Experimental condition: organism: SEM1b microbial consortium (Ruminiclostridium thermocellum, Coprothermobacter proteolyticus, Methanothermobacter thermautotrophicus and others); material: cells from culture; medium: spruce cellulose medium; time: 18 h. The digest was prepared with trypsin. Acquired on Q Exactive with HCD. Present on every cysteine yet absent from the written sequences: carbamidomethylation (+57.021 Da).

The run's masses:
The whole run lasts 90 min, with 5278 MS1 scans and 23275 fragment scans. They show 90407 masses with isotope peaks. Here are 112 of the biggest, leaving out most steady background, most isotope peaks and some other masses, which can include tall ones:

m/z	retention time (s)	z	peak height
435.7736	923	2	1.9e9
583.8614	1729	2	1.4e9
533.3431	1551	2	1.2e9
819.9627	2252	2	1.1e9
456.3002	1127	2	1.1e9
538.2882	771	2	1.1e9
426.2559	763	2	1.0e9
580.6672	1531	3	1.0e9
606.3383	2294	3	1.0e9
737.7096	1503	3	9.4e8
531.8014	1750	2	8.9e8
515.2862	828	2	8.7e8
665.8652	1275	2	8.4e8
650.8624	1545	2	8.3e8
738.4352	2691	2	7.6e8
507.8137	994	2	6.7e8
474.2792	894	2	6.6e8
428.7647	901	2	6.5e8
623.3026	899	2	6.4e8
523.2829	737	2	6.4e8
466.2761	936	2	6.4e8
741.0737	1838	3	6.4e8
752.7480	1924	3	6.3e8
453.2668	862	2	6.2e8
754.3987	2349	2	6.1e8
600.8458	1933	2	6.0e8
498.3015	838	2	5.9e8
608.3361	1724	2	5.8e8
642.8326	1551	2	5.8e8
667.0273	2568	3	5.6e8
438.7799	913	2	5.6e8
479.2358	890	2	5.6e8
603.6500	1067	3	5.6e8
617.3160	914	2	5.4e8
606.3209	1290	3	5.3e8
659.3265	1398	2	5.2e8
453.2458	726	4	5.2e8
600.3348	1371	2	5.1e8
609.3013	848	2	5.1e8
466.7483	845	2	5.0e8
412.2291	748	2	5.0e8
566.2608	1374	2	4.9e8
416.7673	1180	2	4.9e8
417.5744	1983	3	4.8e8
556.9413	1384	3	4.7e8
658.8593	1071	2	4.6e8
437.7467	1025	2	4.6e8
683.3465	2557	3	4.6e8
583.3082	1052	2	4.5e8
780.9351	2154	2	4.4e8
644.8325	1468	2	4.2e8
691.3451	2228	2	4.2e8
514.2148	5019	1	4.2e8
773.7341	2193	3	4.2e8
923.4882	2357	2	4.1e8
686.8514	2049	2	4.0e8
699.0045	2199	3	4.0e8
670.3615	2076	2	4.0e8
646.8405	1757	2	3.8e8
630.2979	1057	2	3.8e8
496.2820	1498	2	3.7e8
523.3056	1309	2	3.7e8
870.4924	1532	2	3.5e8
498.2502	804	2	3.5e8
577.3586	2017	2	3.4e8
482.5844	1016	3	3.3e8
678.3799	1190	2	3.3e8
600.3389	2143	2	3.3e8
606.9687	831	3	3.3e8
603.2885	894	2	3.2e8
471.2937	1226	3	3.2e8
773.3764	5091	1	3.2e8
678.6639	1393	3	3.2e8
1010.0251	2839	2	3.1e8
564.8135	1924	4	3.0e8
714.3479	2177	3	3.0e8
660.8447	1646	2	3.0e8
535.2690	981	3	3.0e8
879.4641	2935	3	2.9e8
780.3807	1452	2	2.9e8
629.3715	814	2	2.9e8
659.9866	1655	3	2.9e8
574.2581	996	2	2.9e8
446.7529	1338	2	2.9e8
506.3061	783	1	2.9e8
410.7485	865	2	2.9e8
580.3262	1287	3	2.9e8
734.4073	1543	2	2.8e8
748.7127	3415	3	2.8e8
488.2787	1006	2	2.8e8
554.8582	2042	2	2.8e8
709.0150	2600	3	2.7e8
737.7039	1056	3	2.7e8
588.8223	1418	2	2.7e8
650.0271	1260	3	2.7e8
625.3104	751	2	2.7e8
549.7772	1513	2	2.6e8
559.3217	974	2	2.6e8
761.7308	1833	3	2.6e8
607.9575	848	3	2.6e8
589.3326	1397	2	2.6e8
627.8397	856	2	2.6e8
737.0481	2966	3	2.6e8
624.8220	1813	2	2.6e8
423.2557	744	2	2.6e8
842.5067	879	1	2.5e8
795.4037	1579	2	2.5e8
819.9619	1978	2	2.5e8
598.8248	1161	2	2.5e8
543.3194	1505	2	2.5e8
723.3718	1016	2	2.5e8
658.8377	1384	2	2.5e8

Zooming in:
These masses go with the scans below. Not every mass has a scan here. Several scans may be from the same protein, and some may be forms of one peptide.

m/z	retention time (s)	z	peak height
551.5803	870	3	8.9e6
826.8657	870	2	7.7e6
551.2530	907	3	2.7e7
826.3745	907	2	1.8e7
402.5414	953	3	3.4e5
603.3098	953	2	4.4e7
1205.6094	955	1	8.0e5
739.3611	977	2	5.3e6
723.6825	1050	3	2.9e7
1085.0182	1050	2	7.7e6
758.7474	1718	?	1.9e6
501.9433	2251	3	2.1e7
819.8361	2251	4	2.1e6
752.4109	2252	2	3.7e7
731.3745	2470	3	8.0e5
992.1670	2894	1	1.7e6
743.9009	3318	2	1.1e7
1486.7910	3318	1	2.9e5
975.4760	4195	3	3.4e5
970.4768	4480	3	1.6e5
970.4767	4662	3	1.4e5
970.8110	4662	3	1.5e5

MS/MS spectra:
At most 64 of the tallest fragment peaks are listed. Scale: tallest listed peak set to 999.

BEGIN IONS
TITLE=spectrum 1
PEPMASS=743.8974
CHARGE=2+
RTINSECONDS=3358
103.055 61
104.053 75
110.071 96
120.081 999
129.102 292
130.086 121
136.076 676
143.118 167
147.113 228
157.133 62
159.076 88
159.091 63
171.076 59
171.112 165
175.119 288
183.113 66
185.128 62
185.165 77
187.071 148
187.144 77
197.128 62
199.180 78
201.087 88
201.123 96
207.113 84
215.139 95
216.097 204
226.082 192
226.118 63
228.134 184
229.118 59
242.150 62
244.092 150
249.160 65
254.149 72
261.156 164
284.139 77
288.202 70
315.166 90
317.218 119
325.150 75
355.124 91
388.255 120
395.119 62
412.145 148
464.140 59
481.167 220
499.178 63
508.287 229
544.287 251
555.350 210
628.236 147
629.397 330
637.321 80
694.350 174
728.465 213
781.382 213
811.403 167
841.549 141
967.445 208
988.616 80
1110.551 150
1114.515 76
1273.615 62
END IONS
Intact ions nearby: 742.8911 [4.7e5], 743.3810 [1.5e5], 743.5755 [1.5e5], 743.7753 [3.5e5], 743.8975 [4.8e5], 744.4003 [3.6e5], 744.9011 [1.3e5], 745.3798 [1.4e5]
Suggested sequence: (-17.03)-QNEGSFLVGAIAGLK
Match confidence: 99%
Assigned peaks:
immonium F	120.081
y1-H2O	129.102
y1-NH3	130.086
y1	147.113
b2	226.082
int GAI	242.150
y3	317.218
b3	355.124
y4	388.255
b4-NH3	395.119
b4	412.145
b5-H2O	481.167
b5	499.178
y6-NH3	555.350
b6-H2O	628.236
y7	629.397
y8	728.465
y9	841.549
y10	988.616
Looks chimeric with: LNRPSNEVAEYLLNEAGVAVLTGTSFGESGEGYLR (5+), giving y1 175.119, b2 228.134, y2 288.202, y4 508.287, y6 694.350, y7 781.382, b7 811.403, y9 967.445, b10 1110.551, y10 1114.515, b11 1273.615

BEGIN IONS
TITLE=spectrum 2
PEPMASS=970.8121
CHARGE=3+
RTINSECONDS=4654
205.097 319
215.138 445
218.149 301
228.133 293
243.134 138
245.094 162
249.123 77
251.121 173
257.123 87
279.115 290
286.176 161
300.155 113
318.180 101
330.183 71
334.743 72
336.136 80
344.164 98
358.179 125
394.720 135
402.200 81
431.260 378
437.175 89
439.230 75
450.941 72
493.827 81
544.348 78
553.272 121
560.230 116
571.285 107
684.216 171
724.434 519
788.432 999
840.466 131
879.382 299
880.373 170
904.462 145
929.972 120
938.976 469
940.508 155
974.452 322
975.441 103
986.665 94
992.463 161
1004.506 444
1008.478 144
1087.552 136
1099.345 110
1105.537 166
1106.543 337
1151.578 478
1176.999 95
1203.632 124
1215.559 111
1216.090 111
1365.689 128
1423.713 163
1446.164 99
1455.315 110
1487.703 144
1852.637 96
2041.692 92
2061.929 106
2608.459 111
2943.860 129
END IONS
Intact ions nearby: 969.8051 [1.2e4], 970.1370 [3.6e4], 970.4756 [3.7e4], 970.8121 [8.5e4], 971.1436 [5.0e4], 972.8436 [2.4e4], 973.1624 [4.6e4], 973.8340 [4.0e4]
Suggested sequence: TLAEEGYDLIFGIGFMFTDPM(+15.99)INVAK isolated at M+2
Match confidence: 85%
Assigned peaks:
b2	215.138
y2	218.149
int GIG	228.133
b3	286.176
int IFG	318.180
int GFM	336.136
int PM(+15.99)I	358.179
y7++	394.720
y4	431.260
y5	544.348
y7-CH4SO	724.434
y7	788.432
y9-CH4SO	940.508
b9-H2O	974.452
b9	992.463
y9	1004.506
b10	1105.537
b10 isotope	1106.543
y10	1151.578
y12-CH4SO	1365.689

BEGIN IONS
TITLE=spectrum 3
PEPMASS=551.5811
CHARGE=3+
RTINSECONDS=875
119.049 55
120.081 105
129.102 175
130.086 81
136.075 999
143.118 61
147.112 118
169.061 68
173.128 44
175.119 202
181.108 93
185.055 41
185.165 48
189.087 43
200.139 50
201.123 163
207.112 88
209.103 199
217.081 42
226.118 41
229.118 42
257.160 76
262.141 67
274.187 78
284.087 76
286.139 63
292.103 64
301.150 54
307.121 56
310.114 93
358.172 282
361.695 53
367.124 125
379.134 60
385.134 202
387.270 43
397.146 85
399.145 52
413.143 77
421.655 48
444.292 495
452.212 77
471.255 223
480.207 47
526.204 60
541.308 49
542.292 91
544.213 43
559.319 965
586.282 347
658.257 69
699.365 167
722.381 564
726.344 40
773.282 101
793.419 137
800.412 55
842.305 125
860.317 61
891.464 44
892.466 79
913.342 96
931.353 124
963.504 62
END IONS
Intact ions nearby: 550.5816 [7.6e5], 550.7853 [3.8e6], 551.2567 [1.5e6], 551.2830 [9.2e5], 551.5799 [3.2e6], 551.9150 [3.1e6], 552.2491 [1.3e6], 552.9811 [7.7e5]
Suggested sequence: GDHSFNDSAYN(+0.98)GLVR
Match confidence: 99%
Assigned peaks:
immonium F	120.081
immonium Y	136.075
y1	175.119
y2-NH3	257.160
y2	274.187
int N(+0.98)GL	286.139
b3-H2O	292.103
b3	310.114
y6++	361.695
b4-H2O	379.134
y3	387.270
b4	397.146
b8-H2O++	421.655
y4	444.292
b5-H2O	526.204
y5-NH3	542.292
b5	544.213
y5	559.319
b6	658.257
y6	722.381
b7	773.282
y7	793.419
b8-H2O	842.305
b8	860.317
b9-H2O	913.342
b9	931.353

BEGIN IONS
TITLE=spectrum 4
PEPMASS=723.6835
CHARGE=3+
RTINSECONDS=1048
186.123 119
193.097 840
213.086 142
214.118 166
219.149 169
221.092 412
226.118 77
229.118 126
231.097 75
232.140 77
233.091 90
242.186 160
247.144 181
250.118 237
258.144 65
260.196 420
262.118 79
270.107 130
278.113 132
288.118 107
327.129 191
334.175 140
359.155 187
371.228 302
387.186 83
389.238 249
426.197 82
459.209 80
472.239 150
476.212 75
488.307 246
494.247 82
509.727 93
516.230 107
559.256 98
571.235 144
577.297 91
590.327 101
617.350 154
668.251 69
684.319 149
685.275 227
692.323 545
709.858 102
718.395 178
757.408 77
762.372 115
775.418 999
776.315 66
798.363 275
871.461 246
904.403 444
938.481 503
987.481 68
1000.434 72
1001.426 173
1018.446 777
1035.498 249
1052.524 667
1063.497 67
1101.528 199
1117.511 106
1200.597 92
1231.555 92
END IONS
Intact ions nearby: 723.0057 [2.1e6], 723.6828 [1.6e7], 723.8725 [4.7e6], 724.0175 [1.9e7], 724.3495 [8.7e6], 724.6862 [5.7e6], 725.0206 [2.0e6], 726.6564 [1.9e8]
Suggested sequence: GYIKDDPDNVNYGTEVELK
Match confidence: 99%
Assigned peaks:
int NV-CO	186.123
a2	193.097
int DP	213.086
int NV	214.118
b2	221.092
int EV	229.118
int TE	231.097
y2-H2O	242.186
int NY-CO	250.118
y2	260.196
int GTE-H2O	270.107
int NY	278.113
int GTE	288.118
int PDN	327.129
b3	334.175
int KDD	359.155
y3-H2O	371.228
int GTEV	387.186
y3	389.238
int PDNV	426.197
int TEVE	459.209
int IKDD	472.239
y4	488.307
b9++	509.727
b10++	559.256
b5	577.297
y5	617.350
b6	692.323
y6	718.395
y7-H2O	757.408
y7	775.418
b8	904.403
y8	938.481
b9-H2O	1000.434
b9-NH3	1001.426
b9	1018.446
y9-NH3	1035.498
y9	1052.524
b10	1117.511
b11	1231.555

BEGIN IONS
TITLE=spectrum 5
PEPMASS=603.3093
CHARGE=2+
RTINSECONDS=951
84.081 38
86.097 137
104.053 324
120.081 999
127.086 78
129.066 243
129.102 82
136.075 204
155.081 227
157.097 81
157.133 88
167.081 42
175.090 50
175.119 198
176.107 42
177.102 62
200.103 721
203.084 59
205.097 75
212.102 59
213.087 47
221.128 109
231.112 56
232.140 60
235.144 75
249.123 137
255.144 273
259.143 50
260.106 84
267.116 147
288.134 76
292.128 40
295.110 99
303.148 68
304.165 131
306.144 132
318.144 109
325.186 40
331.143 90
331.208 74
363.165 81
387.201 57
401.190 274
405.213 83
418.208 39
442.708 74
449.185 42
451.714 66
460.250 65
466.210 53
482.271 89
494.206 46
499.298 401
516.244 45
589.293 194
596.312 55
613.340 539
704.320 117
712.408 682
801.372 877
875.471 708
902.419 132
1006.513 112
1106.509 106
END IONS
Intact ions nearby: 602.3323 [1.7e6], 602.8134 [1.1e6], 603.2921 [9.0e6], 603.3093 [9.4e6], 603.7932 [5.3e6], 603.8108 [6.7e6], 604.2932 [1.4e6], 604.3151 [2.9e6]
Suggested sequence: AGAMYVNPNLR
Match confidence: 99%
Assigned peaks:
immonium L/I	86.097
immonium M	104.053
b2	129.066
immonium Y	136.075
int AM-CO	175.090
y1	175.119
b3	200.103
int AM	203.084
int NP	212.102
int GAM	260.106
int MY-CO	267.116
int MY	295.110
a4	303.148
int PNL	325.186
b4	331.143
a5	466.210
y4-NH3	482.271
b5	494.206
y4	499.298
y5-NH3	596.312
y5	613.340
y6	712.408
y7	875.471
y8	1006.513
Looks chimeric with: VGFTPDEEVGR (2+), giving b2 157.097, y2 232.140, b3 304.165, y3 331.208, b4 405.213, y4 460.250, y5 589.293, y6 704.320, y7 801.372, y8 902.419, y10 1106.509

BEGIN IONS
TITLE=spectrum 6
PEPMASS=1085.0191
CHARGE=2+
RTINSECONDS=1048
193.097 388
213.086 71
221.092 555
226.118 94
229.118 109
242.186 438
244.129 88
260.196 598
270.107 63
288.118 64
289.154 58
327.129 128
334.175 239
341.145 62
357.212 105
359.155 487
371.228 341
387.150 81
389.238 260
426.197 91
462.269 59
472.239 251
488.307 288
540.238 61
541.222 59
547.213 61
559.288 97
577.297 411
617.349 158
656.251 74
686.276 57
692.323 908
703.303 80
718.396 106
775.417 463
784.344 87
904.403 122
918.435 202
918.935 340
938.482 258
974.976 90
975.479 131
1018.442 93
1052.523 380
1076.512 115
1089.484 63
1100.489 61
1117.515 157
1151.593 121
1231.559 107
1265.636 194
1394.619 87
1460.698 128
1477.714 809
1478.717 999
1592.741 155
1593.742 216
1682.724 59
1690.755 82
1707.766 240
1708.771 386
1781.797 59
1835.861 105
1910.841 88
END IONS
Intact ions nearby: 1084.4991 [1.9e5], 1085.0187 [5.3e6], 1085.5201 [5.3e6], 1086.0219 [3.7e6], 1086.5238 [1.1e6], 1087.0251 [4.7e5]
Same neutral mass as scan 4, at another charge and at about the same time. Shared peaks include that scan's y2, y3, y4, y5, y6, y7, y8 and y9.
Suggested sequence: GYIKDDPDNVNYGTEVELK
Match confidence: 99%
Assigned peaks:
a2	193.097
int DP	213.086
b2	221.092
int EV	229.118
y2-H2O	242.186
int KD	244.129
y2	260.196
int GTE-H2O	270.107
int GTE	288.118
int PDN	327.129
b3	334.175
int IKD	357.212
int KDD	359.155
y3-H2O	371.228
y3	389.238
int PDNV	426.197
b4	462.269
int IKDD	472.239
y4	488.307
int PDNVN	540.238
b5-H2O	559.288
b5	577.297
y5	617.349
b6	692.323
int PDNVNY	703.303
y6	718.396
y7	775.417
b8	904.403
y16++	918.435
y16++ isotope	918.935
y8	938.482
y17++	974.976
y17++ isotope	975.479
b9	1018.442
y9	1052.523
precursor-NH3++	1076.512
b10-NH3	1100.489
b10	1117.515
y10	1151.593
b11	1231.559
y11	1265.636
b12	1394.619
y13-NH3	1460.698
y13	1477.714
y13 isotope	1478.717
y14	1592.741
y14 isotope	1593.742
y15	1707.766
y15 isotope	1708.771
y16	1835.861

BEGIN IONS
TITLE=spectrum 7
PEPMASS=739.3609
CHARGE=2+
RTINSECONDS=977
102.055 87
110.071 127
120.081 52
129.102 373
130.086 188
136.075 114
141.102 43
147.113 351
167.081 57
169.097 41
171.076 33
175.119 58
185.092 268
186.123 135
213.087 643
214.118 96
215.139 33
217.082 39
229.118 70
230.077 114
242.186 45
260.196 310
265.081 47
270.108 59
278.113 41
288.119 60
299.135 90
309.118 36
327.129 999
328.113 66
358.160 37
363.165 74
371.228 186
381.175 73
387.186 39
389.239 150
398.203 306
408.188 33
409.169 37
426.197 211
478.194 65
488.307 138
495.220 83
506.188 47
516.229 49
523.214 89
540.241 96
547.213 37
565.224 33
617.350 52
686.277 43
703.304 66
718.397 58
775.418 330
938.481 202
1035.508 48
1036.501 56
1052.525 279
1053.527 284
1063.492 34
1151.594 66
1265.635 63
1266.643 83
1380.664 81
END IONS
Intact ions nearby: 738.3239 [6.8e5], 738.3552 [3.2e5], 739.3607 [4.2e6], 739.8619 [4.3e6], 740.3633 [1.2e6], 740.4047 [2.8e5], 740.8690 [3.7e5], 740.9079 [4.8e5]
Against scan 6, this peptide measures about 691.32 Da lighter. Recurring here: scan 6's y4, y5, y6, y7, y8, y9, y10 and y11. Shifted by that mass: scan 6's b8 to 213.087 (b2 here), b9 to 327.129 (b3 here), b10 to 426.197 (b4 here), b11 to 540.241 (b5 here), b12 to 703.304 (b6 here).
Suggested sequence: PDNVNYGTEVELK
Match confidence: 99%
Assigned peaks:
immonium E	102.055
y1-H2O	129.102
y1-NH3	130.086
immonium Y	136.075
y1	147.113
a2	185.092
int NV-CO	186.123
b2	213.087
int NV	214.118
int EV	229.118
int DN	230.077
y2-H2O	242.186
y2	260.196
int GTE-H2O	270.108
int NY	278.113
int GTE	288.119
a3	299.135
b3-H2O	309.118
b3	327.129
int EVE	358.160
y3-H2O	371.228
int GTEV	387.186
y3	389.239
a4	398.203
b4-H2O	408.188
b4-NH3	409.169
b4	426.197
y4	488.307
b5-NH3	523.214
b5	540.241
y5	617.350
b6-NH3	686.277
b6	703.304
y6	718.397
y7	775.418
y8	938.481
y9	1052.525
y9 isotope	1053.527
y10	1151.594
y11	1265.635
y11 isotope	1266.643
y12	1380.664

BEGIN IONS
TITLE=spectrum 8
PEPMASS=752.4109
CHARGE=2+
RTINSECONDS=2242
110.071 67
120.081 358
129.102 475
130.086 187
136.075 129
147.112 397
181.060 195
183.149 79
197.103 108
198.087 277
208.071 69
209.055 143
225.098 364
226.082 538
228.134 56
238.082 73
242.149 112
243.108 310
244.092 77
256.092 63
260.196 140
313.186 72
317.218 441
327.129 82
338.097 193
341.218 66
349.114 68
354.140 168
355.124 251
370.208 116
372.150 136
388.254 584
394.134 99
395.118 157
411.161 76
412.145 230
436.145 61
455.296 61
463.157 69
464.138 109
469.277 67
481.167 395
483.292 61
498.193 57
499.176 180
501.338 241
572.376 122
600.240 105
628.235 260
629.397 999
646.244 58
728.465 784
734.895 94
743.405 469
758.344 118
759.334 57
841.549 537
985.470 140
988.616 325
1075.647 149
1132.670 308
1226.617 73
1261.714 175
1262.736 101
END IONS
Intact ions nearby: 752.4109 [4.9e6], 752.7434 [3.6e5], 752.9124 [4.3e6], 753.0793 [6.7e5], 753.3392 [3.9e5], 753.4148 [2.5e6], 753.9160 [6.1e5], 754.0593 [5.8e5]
Relative to scan 1, the neutral mass is about 17.03 Da heavier. The peaks in common include that scan's y1, y3, y4, y7, y8, y9 and y10. Moved by the same mass: scan 1's b2 to 243.108, b3 to 372.150.
Suggested sequence: QNEGSFLVGAIAGLK
Match confidence: 99%
Assigned peaks:
immonium F	120.081
y1-H2O	129.102
y1-NH3	130.086
y1	147.112
b2-H2O	225.098
b2-NH3	226.082
int VGA	228.134
int GAI	242.149
b2	243.108
int NE	244.092
y2	260.196
int GAIA	313.186
y3	317.218
int LVGA	341.218
b3-H2O	354.140
b3-NH3	355.124
b3	372.150
y4	388.254
b4-H2O	411.161
b4-NH3	412.145
b5-H2O	498.193
b5-NH3	499.176
y5	501.338
y6	572.376
y7	629.397
b6-NH3	646.244
y8	728.465
precursor-H2O++	743.405
b7-H2O	758.344
b7-NH3	759.334
y9	841.549
b10-H2O	985.470
y10	988.616
y11	1075.647
y12	1132.670
b13-H2O	1226.617
y13	1261.714

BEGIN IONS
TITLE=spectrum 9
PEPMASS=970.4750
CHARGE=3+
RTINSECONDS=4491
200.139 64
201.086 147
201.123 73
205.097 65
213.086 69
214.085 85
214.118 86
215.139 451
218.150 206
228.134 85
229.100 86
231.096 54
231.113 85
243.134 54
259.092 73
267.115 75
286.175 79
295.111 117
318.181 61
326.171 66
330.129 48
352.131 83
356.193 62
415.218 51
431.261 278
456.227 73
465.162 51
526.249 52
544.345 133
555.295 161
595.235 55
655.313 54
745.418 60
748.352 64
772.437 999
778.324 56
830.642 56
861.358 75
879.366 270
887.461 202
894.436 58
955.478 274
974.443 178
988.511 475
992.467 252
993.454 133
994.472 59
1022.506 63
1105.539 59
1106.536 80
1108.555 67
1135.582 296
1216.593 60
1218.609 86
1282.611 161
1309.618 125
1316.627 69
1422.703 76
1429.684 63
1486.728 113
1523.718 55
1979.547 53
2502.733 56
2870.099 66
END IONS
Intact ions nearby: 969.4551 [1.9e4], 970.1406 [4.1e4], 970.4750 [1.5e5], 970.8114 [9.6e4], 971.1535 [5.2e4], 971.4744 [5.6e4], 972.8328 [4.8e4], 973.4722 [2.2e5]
Suggested sequence: TLAEEGYDLIFGIGFM(+15.99)FTDPMINVAK isolated at M+1
Match confidence: 99%
Assigned peaks:
y2-H2O	200.139
int AE	201.086
y2-NH3	201.123
int FG	205.097
int DP	213.086
int NV	214.118
b2	215.139
y2	218.150
int IN	228.134
int PM	229.100
int EE-CO	231.096
int EE	259.092
int FM(+15.99)-CO	267.115
b3	286.175
int FM(+15.99)	295.111
int IFG	318.181
int AEE	330.129
int GFM(+15.99)	352.131
b4	415.218
y4	431.261
int PMIN	456.227
int EGYD	465.162
b5-H2O	526.249
y5	544.345
int PMINV	555.295
y7	772.437
b8-H2O	861.358
b8	879.366
y8	887.461
b9-H2O	974.443
y9	988.511
b10	1105.539
b10 isotope	1106.536
y10	1135.582
y11-CH4SO	1218.609
y11	1282.611
b12	1309.618
b13	1422.703
y12	1429.684

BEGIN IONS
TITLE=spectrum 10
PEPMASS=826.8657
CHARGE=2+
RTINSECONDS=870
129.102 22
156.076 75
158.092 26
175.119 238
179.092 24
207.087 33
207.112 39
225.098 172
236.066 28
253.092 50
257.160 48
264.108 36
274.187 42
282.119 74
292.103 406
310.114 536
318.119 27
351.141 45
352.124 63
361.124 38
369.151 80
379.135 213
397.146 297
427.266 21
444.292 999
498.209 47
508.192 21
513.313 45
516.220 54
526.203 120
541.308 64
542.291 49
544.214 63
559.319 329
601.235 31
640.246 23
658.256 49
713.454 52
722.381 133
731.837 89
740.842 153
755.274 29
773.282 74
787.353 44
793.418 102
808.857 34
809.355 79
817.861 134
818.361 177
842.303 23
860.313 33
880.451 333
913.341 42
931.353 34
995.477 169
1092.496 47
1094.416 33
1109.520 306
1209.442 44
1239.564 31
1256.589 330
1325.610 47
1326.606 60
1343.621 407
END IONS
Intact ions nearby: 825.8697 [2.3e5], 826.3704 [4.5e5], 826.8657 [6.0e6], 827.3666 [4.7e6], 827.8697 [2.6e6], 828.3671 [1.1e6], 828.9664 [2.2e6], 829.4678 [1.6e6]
Same neutral mass as scan 3, at another charge and at about the same time. The peaks in common include scan 3's b8, b9, y1, y2, y4, y5, y6 and y7.
Suggested sequence: GDHSFNDSAYN(+0.98)GLVR
Match confidence: 99%
Assigned peaks:
y1-NH3	158.092
y1	175.119
int HS-H2O	207.087
int HS	225.098
int DH	253.092
y2-NH3	257.160
y2	274.187
a3	282.119
b3-H2O	292.103
b3	310.114
a4	369.151
b4-H2O	379.135
b4	397.146
y4-NH3	427.266
y4	444.292
a5	516.220
b5-H2O	526.203
y5-NH3	542.291
b5	544.214
y5	559.319
b6-H2O	640.246
b6	658.256
y6	722.381
y13-H2O++	731.837
y13++	740.842
b7-H2O	755.274
b7	773.282
y7	793.418
precursor-H2O++	817.861
precursor-NH3++	818.361
b8-H2O	842.303
b8	860.313
y8	880.451
b9-H2O	913.341
b9	931.353
y9	995.477
y10-NH3	1092.496
b10	1094.416
y10	1109.520
b11	1209.442
y11-NH3	1239.564
y11	1256.589
y12-H2O	1325.610
y12-H2O isotope	1326.606
y12	1343.621

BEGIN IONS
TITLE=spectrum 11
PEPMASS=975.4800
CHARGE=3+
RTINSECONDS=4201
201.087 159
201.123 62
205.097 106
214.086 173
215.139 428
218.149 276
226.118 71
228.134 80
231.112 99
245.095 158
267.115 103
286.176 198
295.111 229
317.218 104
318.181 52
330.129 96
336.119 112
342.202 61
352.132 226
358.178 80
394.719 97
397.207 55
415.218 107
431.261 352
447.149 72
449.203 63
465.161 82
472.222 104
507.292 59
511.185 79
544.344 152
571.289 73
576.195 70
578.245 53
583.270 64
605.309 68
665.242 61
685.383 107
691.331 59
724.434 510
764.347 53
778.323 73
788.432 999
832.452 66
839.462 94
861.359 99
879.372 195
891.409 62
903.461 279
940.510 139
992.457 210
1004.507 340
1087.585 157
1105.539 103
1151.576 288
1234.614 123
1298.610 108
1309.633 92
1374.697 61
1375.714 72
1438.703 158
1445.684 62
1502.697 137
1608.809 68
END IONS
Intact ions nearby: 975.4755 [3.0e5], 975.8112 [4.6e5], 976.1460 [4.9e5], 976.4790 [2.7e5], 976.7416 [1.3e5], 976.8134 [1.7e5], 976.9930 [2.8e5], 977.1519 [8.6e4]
Suggested sequence: TLAEEGYDLIFGIGFM(+15.99)FTDPM(+15.99)INVAK
Match confidence: 90%
Assigned peaks:
int AE	201.087
y2-NH3	201.123
int FG	205.097
b2	215.139
y2	218.149
int IN	228.134
int PM(+15.99)	245.095
int FM(+15.99)-CO	267.115
b3	286.176
int FM(+15.99)	295.111
y3	317.218
int IFG	318.181
int AEE	330.129
int GYD	336.119
int DLI	342.202
int GFM(+15.99)	352.132
int PM(+15.99)I	358.178
y7++	394.719
b4-H2O	397.207
b4	415.218
y4	431.261
int GYDL	449.203
int EGYD	465.161
int PM(+15.99)IN	472.222
int M(+15.99)FTD	511.185
y5	544.344
int PM(+15.99)INV	571.289
b6-H2O	583.270
y7-CH4SO	724.434
b7	764.347
y7	788.432
y8-CH4SO	839.462
b8-H2O	861.359
b8	879.372
y8	903.461
y9-CH4SO	940.510
b9	992.457
y9	1004.507
b10	1105.539
y10	1151.576
y11-CH4SO	1234.614
y11	1298.610
b12	1309.633
y13-CH4SO	1438.703
y12	1445.684
y13	1502.697
y15-CH4SO	1608.809

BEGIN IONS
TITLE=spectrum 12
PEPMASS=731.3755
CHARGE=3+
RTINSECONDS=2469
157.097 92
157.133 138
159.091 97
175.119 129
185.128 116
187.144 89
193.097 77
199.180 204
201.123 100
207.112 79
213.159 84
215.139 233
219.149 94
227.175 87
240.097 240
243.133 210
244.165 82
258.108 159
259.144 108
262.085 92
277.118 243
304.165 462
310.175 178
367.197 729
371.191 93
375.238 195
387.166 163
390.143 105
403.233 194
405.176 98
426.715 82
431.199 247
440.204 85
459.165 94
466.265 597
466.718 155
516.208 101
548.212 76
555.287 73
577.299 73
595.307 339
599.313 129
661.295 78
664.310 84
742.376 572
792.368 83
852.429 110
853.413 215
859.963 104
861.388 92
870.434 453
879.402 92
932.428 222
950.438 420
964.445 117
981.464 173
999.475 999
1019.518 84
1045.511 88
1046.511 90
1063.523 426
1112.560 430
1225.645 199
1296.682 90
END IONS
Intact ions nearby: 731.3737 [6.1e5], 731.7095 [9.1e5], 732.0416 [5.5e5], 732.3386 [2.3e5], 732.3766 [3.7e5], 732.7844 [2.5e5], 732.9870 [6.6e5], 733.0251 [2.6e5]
Suggested sequence: VGFVGGMQSTLIEQFEVGYK isolated at M+3
Match confidence: 99%
Assigned peaks:
b2	157.097
int TL-CO	187.144
int LI-CO	199.180
int TL	215.139
int LI	227.175
int EQ-H2O	240.097
int IE	243.133
int EQ	258.108
int FE	277.118
b3	304.165
y2	310.175
y3	367.197
int IEQ	371.191
a4	375.238
int EQF-H2O	387.166
b4	403.233
int EQF	405.176
y7-H2O++	426.715
y4	466.265
y5-H2O	577.299
y5	595.307
y6	742.376
y7-H2O	852.429
y7-NH3	853.413
y7	870.434
b10	964.445
y8-H2O	981.464
y8	999.475
y19++	1045.511
y9	1112.560
y10	1225.645

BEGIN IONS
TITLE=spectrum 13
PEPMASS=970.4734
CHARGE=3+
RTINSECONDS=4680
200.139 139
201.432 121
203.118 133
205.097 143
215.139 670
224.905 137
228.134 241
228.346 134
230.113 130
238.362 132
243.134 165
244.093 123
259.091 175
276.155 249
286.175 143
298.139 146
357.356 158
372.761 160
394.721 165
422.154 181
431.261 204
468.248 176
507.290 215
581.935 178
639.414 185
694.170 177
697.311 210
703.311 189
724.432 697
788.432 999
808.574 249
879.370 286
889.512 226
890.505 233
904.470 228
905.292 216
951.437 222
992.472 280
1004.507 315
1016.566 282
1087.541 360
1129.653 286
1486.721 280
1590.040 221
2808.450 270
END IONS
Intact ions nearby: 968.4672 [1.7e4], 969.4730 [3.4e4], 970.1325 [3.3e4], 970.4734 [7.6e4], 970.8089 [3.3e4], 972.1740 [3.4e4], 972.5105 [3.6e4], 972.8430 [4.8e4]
Suggested sequence: TLAEEGYDLIFGIGFMFTDPM(+15.99)INVAK isolated at M+1
Match confidence: 90%
Assigned peaks:
y2-H2O	200.139
b2	215.139
int GIG	228.134
b3	286.175
y7++	394.721
y4	431.261
y7-CH4SO	724.432
y7	788.432
b8	879.370
y9	1004.507
b10-H2O	1087.541
y13	1486.721

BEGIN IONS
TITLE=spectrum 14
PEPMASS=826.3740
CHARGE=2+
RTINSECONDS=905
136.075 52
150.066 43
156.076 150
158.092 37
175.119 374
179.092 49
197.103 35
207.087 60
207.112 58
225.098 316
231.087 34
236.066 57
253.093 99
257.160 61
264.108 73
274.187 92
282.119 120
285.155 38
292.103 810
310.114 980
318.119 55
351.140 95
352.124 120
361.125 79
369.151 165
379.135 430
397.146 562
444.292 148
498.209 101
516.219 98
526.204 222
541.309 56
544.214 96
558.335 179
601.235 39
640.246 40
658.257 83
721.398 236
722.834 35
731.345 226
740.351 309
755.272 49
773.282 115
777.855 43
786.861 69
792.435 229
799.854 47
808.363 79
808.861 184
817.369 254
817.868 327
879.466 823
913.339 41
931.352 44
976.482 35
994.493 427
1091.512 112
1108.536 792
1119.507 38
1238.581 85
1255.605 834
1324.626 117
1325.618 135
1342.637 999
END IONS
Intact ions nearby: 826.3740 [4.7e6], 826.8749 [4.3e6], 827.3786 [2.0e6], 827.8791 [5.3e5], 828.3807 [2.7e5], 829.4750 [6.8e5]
Relative to scan 10, this peptide measures about 0.98 Da lighter. Recurring here: that scan's b4, b5, b6, b7, b9, y1, y2 and y4. Moved by the same mass: that scan's y5 to 558.335, y6 to 721.398, y7 to 792.435, y8 to 879.466, y9 to 994.493.
Suggested sequence: GDHSFNDSAYNGLVR
Match confidence: 99%
Assigned peaks:
immonium Y	136.075
y1-NH3	158.092
y1	175.119
int HS-CO	197.103
int HS-H2O	207.087
int HS	225.098
int DH	253.093
y2-NH3	257.160
y2	274.187
a3	282.119
int NGL	285.155
b3-H2O	292.103
b3	310.114
a4	369.151
b4-H2O	379.135
b4	397.146
y4	444.292
a5	516.219
b5-H2O	526.204
y5-NH3	541.309
b5	544.214
y5	558.335
b6-H2O	640.246
b6	658.257
y6	721.398
y13-H2O++	731.345
y13++	740.351
b7-H2O	755.272
b7	773.282
y7	792.435
precursor-H2O++	817.369
precursor-NH3++	817.868
y8	879.466
b9-H2O	913.339
b9	931.352
y9-H2O	976.482
y9	994.493
y10-NH3	1091.512
y10	1108.536
y11-NH3	1238.581
y11	1255.605
y12-H2O	1324.626
y12-NH3	1325.618
y12	1342.637

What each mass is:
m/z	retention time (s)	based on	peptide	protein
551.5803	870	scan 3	GDHSFNDSAYN(+0.98)GLVR	Basic membrane protein family protein (B5Y8V0)
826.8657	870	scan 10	GDHSFNDSAYN(+0.98)GLVR	Basic membrane protein family protein (B5Y8V0)
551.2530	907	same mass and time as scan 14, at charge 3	GDHSFNDSAYNGLVR	Basic membrane protein family protein (B5Y8V0)
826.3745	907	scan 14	GDHSFNDSAYNGLVR	Basic membrane protein family protein (B5Y8V0)
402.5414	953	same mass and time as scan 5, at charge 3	AGAMYVNPNLR	Basic membrane protein family protein (B5Y8V0)
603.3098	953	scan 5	AGAMYVNPNLR	Basic membrane protein family protein (B5Y8V0)
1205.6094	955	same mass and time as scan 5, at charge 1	AGAMYVNPNLR	Basic membrane protein family protein (B5Y8V0)
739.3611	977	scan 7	PDNVNYGTEVELK	Basic membrane protein family protein (B5Y8V0)
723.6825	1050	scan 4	GYIKDDPDNVNYGTEVELK	Basic membrane protein family protein (B5Y8V0)
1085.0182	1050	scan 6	GYIKDDPDNVNYGTEVELK	Basic membrane protein family protein (B5Y8V0)
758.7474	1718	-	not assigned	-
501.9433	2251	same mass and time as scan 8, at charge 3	QNEGSFLVGAIAGLK	Basic membrane protein family protein (B5Y8V0)
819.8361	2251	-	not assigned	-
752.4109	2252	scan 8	QNEGSFLVGAIAGLK	Basic membrane protein family protein (B5Y8V0)
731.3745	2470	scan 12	VGFVGGMQSTLIEQFEVGYK isolated at M+3	Basic membrane protein family protein (B5Y8V0)
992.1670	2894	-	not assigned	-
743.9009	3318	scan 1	(-17.03)-QNEGSFLVGAIAGLK	Basic membrane protein family protein (B5Y8V0)
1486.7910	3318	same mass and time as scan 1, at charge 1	(-17.03)-QNEGSFLVGAIAGLK	Basic membrane protein family protein (B5Y8V0)
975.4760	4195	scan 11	TLAEEGYDLIFGIGFM(+15.99)FTDPM(+15.99)INVAK	Basic membrane protein family protein (B5Y8V0)
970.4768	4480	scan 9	TLAEEGYDLIFGIGFM(+15.99)FTDPMINVAK isolated at M+1	Basic membrane protein family protein (B5Y8V0)
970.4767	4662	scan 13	TLAEEGYDLIFGIGFMFTDPM(+15.99)INVAK isolated at M+1	Basic membrane protein family protein (B5Y8V0)
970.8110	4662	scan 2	TLAEEGYDLIFGIGFMFTDPM(+15.99)INVAK isolated at M+2	Basic membrane protein family protein (B5Y8V0)

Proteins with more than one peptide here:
- Scans 1, 2, 3, 4, 5, 6, 7, 8, 9, 10, 11, 12, 13 and 14: 7 peptides of Basic membrane protein family protein (COPRO5265_0859, B5Y8V0, Coprothermobacter proteolyticus). These scans cover residues 47-61, 68-86, 103-128, 158-172 and 178-208 of its 383 residues.